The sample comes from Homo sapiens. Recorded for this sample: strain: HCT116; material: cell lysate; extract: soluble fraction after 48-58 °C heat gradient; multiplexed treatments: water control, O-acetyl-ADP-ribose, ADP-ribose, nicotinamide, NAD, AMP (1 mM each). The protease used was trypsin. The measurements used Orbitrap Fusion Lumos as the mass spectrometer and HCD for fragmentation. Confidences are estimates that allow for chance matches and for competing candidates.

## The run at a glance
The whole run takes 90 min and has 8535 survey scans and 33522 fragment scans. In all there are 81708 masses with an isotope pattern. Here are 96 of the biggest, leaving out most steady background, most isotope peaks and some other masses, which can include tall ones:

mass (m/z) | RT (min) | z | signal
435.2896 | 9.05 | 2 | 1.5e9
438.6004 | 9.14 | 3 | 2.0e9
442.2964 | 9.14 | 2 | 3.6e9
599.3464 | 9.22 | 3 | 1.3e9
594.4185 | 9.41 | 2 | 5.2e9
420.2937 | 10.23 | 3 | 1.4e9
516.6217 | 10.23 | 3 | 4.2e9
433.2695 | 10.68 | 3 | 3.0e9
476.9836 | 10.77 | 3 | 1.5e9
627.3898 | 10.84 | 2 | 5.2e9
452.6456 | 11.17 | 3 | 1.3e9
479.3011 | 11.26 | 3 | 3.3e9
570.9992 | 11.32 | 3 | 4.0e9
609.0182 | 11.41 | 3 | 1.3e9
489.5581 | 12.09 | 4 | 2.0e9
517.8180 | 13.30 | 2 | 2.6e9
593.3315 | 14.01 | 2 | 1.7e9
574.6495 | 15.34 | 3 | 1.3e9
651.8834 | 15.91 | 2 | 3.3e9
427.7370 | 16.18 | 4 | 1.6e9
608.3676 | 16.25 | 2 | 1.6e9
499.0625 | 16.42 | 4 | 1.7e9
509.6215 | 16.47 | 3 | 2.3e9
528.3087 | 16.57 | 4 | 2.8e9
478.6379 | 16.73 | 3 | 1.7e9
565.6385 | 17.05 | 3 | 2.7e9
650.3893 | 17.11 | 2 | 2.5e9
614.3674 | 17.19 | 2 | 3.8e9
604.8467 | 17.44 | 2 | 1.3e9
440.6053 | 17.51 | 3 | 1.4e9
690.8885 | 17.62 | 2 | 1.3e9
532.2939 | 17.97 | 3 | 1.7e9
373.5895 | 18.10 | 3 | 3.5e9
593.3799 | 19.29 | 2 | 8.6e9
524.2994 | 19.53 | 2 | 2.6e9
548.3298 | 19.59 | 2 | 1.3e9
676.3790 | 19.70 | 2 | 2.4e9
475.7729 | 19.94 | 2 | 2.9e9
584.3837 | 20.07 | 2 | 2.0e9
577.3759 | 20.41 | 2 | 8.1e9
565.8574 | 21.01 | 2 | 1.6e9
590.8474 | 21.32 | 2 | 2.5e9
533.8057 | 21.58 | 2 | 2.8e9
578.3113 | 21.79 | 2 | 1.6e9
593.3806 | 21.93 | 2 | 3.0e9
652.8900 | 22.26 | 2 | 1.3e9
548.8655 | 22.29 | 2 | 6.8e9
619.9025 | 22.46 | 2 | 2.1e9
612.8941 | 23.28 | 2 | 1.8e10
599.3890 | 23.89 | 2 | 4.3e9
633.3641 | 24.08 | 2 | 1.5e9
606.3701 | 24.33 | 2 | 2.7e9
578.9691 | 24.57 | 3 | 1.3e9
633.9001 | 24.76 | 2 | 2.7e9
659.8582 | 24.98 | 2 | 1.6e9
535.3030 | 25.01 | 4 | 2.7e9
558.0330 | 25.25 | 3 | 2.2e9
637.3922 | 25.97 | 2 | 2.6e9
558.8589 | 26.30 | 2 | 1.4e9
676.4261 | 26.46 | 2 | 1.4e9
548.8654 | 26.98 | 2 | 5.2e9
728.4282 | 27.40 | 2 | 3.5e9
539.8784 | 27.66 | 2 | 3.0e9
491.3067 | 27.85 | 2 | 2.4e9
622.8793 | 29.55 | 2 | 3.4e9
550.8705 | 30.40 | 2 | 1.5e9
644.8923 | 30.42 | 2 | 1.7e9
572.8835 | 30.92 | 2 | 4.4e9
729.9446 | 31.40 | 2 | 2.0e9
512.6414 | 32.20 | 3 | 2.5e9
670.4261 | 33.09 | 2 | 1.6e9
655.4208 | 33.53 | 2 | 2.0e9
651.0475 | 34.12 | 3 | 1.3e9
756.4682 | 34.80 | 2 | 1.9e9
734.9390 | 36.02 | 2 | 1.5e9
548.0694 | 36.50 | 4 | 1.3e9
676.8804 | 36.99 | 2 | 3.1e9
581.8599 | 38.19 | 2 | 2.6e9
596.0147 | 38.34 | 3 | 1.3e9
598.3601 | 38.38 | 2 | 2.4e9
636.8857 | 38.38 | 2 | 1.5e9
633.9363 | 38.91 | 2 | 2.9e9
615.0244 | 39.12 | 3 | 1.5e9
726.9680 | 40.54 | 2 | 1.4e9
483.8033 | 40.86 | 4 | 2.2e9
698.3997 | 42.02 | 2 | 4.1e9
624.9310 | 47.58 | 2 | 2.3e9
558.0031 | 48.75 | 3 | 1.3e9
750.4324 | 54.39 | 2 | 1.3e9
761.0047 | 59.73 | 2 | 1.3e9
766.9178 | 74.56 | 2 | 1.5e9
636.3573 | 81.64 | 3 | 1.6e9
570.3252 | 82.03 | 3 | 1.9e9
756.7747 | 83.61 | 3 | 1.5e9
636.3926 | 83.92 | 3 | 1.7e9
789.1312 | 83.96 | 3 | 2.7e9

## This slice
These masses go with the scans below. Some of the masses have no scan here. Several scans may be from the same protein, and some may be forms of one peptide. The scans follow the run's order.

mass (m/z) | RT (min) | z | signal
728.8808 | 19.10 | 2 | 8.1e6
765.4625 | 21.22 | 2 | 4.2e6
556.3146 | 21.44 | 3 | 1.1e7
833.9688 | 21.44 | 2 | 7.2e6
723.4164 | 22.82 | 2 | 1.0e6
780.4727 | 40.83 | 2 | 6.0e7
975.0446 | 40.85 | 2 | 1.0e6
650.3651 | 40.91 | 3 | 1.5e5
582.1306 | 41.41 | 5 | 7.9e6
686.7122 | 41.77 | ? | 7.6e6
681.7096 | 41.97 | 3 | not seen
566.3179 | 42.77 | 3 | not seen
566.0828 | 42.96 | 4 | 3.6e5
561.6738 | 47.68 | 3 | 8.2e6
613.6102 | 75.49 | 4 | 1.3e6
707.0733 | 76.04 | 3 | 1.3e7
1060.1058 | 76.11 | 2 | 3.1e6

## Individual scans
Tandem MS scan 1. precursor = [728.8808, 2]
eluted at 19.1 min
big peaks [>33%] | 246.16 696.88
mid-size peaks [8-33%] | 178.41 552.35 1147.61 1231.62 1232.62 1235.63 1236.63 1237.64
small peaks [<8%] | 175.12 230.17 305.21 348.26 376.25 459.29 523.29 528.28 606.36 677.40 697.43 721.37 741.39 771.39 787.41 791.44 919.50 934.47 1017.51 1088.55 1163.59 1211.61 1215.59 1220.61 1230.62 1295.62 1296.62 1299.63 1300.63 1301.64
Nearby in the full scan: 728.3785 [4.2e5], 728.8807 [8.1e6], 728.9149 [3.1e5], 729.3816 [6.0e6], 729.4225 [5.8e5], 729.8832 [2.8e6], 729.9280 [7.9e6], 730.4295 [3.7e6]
Fragment matches: 175.12 (y1 +R), 246.16 (y2 +A), 787.41 (y7), 934.47 (y8 +F), 376.25 (b1 +(tmtpro)-A), 523.29 (b2 +M(ox)), 741.39 (b4 +FA), 1211.61 (b8), 1017.51 (y9-CH4SO), 459.29 (b2-CH4SO), 606.36 (b3-CH4SO), 677.40 (b4-CH4SO), 791.44 (b5-CH4SO), 919.50 (b6-CH4SO), 1147.61 (b8-CH4SO), 348.26 (a1), 696.88 (prec-CH4SO++), 305.21 (whole tag)
Assignment: (tmtpro)-AM(ox)FANQLDAR 0.99
From: Fanconi anemia group I protein (FANCI, Q9NVI1)

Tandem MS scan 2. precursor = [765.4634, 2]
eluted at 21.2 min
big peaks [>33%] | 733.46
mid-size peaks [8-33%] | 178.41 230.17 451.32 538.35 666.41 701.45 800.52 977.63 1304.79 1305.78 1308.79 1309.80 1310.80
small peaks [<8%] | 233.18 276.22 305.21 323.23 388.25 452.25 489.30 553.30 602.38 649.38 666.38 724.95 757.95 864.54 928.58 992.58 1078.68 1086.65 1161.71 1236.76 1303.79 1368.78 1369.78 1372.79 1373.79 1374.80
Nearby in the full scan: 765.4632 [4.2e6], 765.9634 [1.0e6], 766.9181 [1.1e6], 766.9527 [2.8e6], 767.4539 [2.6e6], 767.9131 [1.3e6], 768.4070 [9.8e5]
Fragment matches: 451.32 (y1 +K(tmtpro)), 538.35 (y2 +S), 666.41 (y3 +Q), 864.54 (y5 +VV), 977.63 (y6 +L), 1078.68 (y7 +T), 452.25 (b1 +(tmtpro)-M(ox)), 553.30 (b2 +T), 666.38 (b3 +L), 992.58 (b6 +VVQ), 649.38 (y3-NH3), 489.30 (b2-CH4SO), 602.38 (b3-CH4SO), 701.45 (b4-CH4SO), 800.52 (b5-CH4SO), 928.58 (b6-CH4SO), 733.46 (prec-CH4SO++), 305.21 (whole tag)
Assignment: (tmtpro)-M(ox)TLVVQSK(tmtpro) 0.99
From: Nardilysin (NRDC, O43847)

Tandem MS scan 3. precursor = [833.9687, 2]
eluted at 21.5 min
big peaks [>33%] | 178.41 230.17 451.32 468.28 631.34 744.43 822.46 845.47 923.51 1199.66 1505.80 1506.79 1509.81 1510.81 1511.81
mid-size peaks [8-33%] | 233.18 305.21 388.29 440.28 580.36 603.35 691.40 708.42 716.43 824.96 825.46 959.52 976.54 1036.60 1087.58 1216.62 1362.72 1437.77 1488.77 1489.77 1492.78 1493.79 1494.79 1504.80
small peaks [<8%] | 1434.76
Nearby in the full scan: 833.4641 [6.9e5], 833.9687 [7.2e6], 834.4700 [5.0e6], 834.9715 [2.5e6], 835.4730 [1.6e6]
Fragment matches: 451.32 (y1 +K(tmtpro)), 580.36 (y2 +E), 708.42 (y3 +Q), 822.46 (y4 +N), 923.51 (y5 +T), 1036.60 (y6 +L), 1199.66 (y7 +Y), 468.28 (b1 +(tmtpro)-Y), 631.34 (b2 +Y), 744.43 (b3 +L), 845.47 (b4 +T), 959.52 (b5 +N), 1087.58 (b6 +Q), 1216.62 (b7 +E), 691.40 (y3-NH3), 440.28 (a1), 603.35 (a2), 716.43 (a3), 824.96 (prec-H2O++), 825.46 (prec-NH3++), 305.21 (whole tag)
Assignment: (tmtpro)-YYLTNQEK(tmtpro) 0.99
From: Phosphatidylinositol 3-kinase catalytic subunit type 3 (PIK3C3, Q8NEB9)

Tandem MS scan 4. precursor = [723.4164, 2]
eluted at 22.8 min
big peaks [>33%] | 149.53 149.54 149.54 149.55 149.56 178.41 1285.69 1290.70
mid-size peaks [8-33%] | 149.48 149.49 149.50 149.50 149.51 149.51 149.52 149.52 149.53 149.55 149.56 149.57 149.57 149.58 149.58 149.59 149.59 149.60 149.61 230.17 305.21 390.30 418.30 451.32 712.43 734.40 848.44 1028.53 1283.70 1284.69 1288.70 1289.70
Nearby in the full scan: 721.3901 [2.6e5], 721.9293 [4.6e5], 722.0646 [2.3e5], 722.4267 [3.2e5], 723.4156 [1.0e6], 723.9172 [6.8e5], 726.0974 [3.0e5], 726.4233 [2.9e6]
Fragment matches: 451.32 (y1 +K(tmtpro)), 712.43 (y3 +NF), 1028.53 (y7), 418.30 (b1 +(tmtpro)-L), 734.40 (b5), 848.44 (b6 +N), 390.30 (a1), 305.21 (whole tag)
Assignment: (tmtpro)-LGGSDNFK(tmtpro) 0.50
From: Prostaglandin E synthase 3 (PTGES3, Q15185), if the peptide is right

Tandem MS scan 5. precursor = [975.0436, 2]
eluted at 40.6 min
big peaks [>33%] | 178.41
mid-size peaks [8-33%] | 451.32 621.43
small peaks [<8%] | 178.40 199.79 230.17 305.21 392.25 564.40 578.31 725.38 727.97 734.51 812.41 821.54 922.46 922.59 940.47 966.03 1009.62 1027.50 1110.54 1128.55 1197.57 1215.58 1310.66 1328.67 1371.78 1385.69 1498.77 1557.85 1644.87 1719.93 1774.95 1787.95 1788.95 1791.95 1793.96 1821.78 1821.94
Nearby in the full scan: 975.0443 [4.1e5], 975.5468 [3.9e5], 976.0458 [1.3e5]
Fragment matches: 451.32 (y1 +K(tmtpro)), 564.40 (y2 +I), 621.43 (y3 +G), 734.51 (y4 +I), 821.54 (y5 +S), 922.59 (y6 +T), 1009.62 (y7 +S), 1371.78 (y10 +FSQ), 1557.85 (y12 +AD), 392.25 (b1 +(tmtpro)-S), 578.31 (b3 +AD), 725.38 (b4 +F), 812.41 (b5 +S), 940.47 (b6 +Q), 1027.50 (b7 +S), 1128.55 (b8 +T), 1215.58 (b9 +S), 1328.67 (b10 +I), 1385.69 (b11 +G), 1498.77 (b12 +I), 922.46 (b6-H2O), 1110.54 (b8-H2O), 1197.57 (b9-H2O), 1310.66 (b10-H2O), 966.03 (prec-H2O++), 305.21 (whole tag)
Assignment: (tmtpro)-SADFSQSTSIGIK(tmtpro) 0.99
From: Fanconi anemia group I protein (FANCI, Q9NVI1)

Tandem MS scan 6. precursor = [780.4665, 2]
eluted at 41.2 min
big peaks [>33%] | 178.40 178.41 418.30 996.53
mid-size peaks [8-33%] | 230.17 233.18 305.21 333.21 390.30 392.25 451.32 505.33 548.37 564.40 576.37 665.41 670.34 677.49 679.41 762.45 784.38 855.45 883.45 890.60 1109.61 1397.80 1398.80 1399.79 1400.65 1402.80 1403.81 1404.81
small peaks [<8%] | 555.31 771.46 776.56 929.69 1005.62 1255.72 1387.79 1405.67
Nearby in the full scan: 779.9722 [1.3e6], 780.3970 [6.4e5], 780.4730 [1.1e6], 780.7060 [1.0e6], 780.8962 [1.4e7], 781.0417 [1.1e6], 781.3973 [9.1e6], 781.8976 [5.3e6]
Fragment matches: 451.32 (y1 +K(tmtpro)), 564.40 (y2 +I), 677.49 (y3 +L), 776.56 (y4 +V), 890.60 (y5 +N), 1005.62 (y6 +D), 392.25 (b1 +(tmtpro)-S), 555.31 (b2 +Y), 670.34 (b3 +D), 784.38 (b4 +N), 883.45 (b5 +V), 996.53 (b6 +L), 1109.61 (b7 +I), 855.45 (a5), 771.46 (prec-H2O++), 305.21 (whole tag)
Assignment: (tmtpro)-SYDNVLIK(tmtpro) 0.99
From: Rho-related GTP-binding protein RhoF (RHOF, Q9HBH0)

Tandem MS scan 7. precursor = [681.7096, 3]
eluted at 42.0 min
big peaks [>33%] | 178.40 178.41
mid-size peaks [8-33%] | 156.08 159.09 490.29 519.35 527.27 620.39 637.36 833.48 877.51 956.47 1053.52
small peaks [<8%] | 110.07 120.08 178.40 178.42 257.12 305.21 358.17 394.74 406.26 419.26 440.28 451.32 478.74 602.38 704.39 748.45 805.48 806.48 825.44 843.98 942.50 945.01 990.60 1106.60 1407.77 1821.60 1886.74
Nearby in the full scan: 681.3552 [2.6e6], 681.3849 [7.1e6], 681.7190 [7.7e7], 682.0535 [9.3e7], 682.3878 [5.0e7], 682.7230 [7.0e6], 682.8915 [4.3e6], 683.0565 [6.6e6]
Fragment matches: 956.47 (y7), 478.74 (y7++), 1053.52 (y8 +P), 527.27 (y8++), 406.26 (b1 +(tmtpro)-T), 519.35 (b2 +I), 620.39 (b3 +T), 806.48 (b4 +W), 877.51 (b5 +A), 990.60 (b6 +L), 602.38 (b3-H2O), 110.07 (Imm-H), 159.09 (Imm-W), 305.21 (whole tag)
Assignment: (tmtpro)-TITWALPPQQQHYR 0.99
From: Nardilysin (NRDC, O43847)

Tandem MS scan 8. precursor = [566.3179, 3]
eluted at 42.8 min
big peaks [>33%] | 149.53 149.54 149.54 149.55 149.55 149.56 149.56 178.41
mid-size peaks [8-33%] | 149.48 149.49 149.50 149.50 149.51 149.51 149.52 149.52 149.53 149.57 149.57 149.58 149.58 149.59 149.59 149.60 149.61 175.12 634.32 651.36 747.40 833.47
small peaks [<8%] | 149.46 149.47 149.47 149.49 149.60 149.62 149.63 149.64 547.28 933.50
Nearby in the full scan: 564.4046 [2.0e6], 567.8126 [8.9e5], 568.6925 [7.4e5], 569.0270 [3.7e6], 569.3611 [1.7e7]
Fragment matches: 175.12 (y1 +R), 547.28 (y5), 634.32 (y6 +S), 747.40 (y7 +I), 933.50 (y9 +SV), 651.36 (b4), 833.47 (b6-H2O)
Assignment: (tmtpro)-STGTISVISSGLDR 0.90
From: Cadherin-3 (CDH3, P22223)

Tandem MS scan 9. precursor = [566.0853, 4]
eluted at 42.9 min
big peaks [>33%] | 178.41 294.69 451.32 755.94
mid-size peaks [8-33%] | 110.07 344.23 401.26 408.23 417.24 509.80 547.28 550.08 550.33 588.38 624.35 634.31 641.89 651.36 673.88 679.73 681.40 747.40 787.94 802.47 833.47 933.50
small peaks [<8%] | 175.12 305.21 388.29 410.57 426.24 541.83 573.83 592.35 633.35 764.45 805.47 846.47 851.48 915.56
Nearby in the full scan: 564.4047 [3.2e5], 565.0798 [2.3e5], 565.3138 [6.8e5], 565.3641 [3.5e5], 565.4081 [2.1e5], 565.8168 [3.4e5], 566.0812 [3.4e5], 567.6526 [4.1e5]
Fragment matches: 451.32 (y1 +K(tmtpro)), 651.36 (b4), 764.45 (b5 +I), 851.48 (b6 +S), 633.35 (b4-H2O), 833.47 (b6-H2O), 305.21 (whole tag)
Assignment: (tmtpro)-STGTISVISSGLDREK(tmtpro) at M+3 0.70
From: Cadherin-3 (CDH3, P22223), if the peptide is right

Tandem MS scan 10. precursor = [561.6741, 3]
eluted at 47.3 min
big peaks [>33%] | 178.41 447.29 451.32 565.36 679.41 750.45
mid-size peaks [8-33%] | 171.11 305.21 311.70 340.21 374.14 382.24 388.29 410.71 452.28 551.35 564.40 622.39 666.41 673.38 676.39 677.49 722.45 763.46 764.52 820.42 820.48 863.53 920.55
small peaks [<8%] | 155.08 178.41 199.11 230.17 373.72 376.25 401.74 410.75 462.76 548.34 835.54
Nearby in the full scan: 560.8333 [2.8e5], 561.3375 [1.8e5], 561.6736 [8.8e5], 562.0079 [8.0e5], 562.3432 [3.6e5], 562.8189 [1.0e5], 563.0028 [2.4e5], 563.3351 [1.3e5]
Fragment matches: 451.32 (y1 +K(tmtpro)), 565.36 (y2 +N), 666.41 (y3 +T), 763.46 (y4 +P), 382.24 (y4++), 820.48 (y5 +G), 410.75 (y5++), 452.28 (b1 +(tmtpro)-F), 551.35 (b2 +V), 622.39 (b3 +A), 679.41 (b4 +G), 750.45 (b5 +A), 863.53 (b6 +L), 920.55 (b7 +G), 548.34 (y2-NH3), 373.72 (y4-NH3++), 401.74 (y5-H2O++), 722.45 (a5), 835.54 (a6), 155.08 (int. GP), 171.11 (int. VA), 199.11 (int. PT), 305.21 (whole tag)
Assignment: (tmtpro)-FVAGALGPTNK(tmtpro) 0.99
From: Methionine synthase (MTR, Q99707)

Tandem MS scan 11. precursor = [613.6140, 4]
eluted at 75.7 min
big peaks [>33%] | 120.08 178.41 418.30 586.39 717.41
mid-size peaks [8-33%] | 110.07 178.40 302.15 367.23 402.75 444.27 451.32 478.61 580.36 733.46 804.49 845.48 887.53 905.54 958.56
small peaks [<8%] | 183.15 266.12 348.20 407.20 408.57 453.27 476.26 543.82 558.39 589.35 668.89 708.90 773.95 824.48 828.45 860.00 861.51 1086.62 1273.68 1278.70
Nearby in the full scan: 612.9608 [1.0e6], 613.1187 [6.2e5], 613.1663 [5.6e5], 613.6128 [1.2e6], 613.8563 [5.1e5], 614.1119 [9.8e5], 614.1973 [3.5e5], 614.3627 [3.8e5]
Fragment matches: 451.32 (y1 +K(tmtpro)), 580.36 (y2 +E), 845.48 (y4 +QH), 958.56 (y5 +L), 1086.62 (y6 +Q), 543.82 (y6++), 408.57 (y7+++ +H), 668.89 (y8++ +I), 478.61 (y9+++ +P), 773.95 (y10++ +I), 824.48 (y11++ +T), 860.00 (y12++ +A), 418.30 (b1 +(tmtpro)-L), 586.39 (b3 +PA), 733.46 (b4 +F), 804.49 (b5 +A), 905.54 (b6 +T), 828.45 (y4-NH3), 708.90 (y9-NH3++), 887.53 (b6-H2O), 558.39 (a3), 266.12 (int. HQ), 348.20 (int. PIH), 476.26 (int. PIHQ), 589.35 (int. PIHQL), 110.07 (Imm-H), 120.08 (Imm-F)
Assignment: (tmtpro)-LPAFATIPIHQLQHEK(tmtpro) 0.99
From: E3 ubiquitin-protein ligase ZNF598 (ZNF598, Q86UK7)

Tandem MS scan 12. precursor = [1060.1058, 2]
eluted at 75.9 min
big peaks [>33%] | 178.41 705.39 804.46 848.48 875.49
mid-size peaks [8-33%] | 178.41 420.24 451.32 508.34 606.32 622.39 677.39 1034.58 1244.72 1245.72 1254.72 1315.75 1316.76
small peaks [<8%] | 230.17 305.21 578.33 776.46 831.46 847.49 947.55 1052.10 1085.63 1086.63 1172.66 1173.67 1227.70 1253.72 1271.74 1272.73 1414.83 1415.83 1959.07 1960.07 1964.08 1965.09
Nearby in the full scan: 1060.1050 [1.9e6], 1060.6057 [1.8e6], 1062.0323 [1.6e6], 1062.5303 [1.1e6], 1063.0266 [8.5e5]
Fragment matches: 451.32 (y1 +K(tmtpro)), 508.34 (y2 +G), 622.39 (y3 +N), 848.48 (y5 +PE), 947.55 (y6 +V), 1034.58 (y7 +S), 1244.72 (y9 +PI), 1315.75 (y10 +A), 1414.83 (y11 +V), 420.24 (b1 +(tmtpro)-D), 606.32 (b2 +W), 705.39 (b3 +V), 804.46 (b4 +V), 875.49 (b5 +A), 1085.63 (b7 +PI), 1172.66 (b8 +S), 1271.74 (b9 +V), 831.46 (y5-NH3), 1227.70 (y9-NH3), 1253.72 (b9-H2O), 578.33 (a2), 677.39 (a3), 776.46 (a4), 305.21 (whole tag), 1086.63 (b7 M+1), 1245.72 (y9 M+1), 1272.73 (b9 M+1), 1415.83 (y11 M+1)
Assignment: (tmtpro)-DWVVAPISVPENGK(tmtpro) 0.99
From: Cadherin-3 (CDH3, P22223)

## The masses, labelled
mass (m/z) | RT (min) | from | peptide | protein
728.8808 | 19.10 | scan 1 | (tmtpro)-AM(ox)FANQLDAR | FANCI
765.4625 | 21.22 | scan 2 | (tmtpro)-M(ox)TLVVQSK(tmtpro) | NRDC
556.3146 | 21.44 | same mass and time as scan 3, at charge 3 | (tmtpro)-YYLTNQEK(tmtpro) | PIK3C3
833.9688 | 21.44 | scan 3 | (tmtpro)-YYLTNQEK(tmtpro) | PIK3C3
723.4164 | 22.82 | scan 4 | (tmtpro)-LGGSDNFK(tmtpro) (only a guess) | PTGES3, if the peptide is right
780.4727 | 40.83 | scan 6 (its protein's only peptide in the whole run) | (tmtpro)-SYDNVLIK(tmtpro) | RHOF (rests on one peptide)
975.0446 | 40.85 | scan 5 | (tmtpro)-SADFSQSTSIGIK(tmtpro) | FANCI
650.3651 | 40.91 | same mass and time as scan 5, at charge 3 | (tmtpro)-SADFSQSTSIGIK(tmtpro) | FANCI
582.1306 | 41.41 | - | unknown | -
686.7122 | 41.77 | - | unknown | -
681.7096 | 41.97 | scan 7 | (tmtpro)-TITWALPPQQQHYR | NRDC
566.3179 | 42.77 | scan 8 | (tmtpro)-STGTISVISSGLDR | CDH3
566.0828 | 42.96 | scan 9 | (tmtpro)-STGTISVISSGLDREK(tmtpro) at M+3 (uncertain) | CDH3, if the peptide is right
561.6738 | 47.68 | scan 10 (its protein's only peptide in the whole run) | (tmtpro)-FVAGALGPTNK(tmtpro) | MTR (rests on one peptide)
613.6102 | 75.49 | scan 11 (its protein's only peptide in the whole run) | (tmtpro)-LPAFATIPIHQLQHEK(tmtpro) | ZNF598 (rests on one peptide)
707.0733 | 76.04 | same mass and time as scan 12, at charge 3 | (tmtpro)-DWVVAPISVPENGK(tmtpro) | CDH3
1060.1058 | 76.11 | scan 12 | (tmtpro)-DWVVAPISVPENGK(tmtpro) | CDH3

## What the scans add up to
- Scans 1 and 5: 2 peptides of Fanconi anemia group I protein (FANCI, Q9NVI1). These scans cover residues 524-533 and 726-738 of its 1328 residues.
- Scans 2 and 7: 2 peptides of Nardilysin (NRDC, O43847). These scans cover residues 379-386 and 441-454 of its 1151 residues.
- Scans 8 and 12: 2 peptides of Cadherin-3 (CDH3, P22223). These scans cover residues 108-121 and 275-288 of its 829 residues. Scan 9 may belong here too.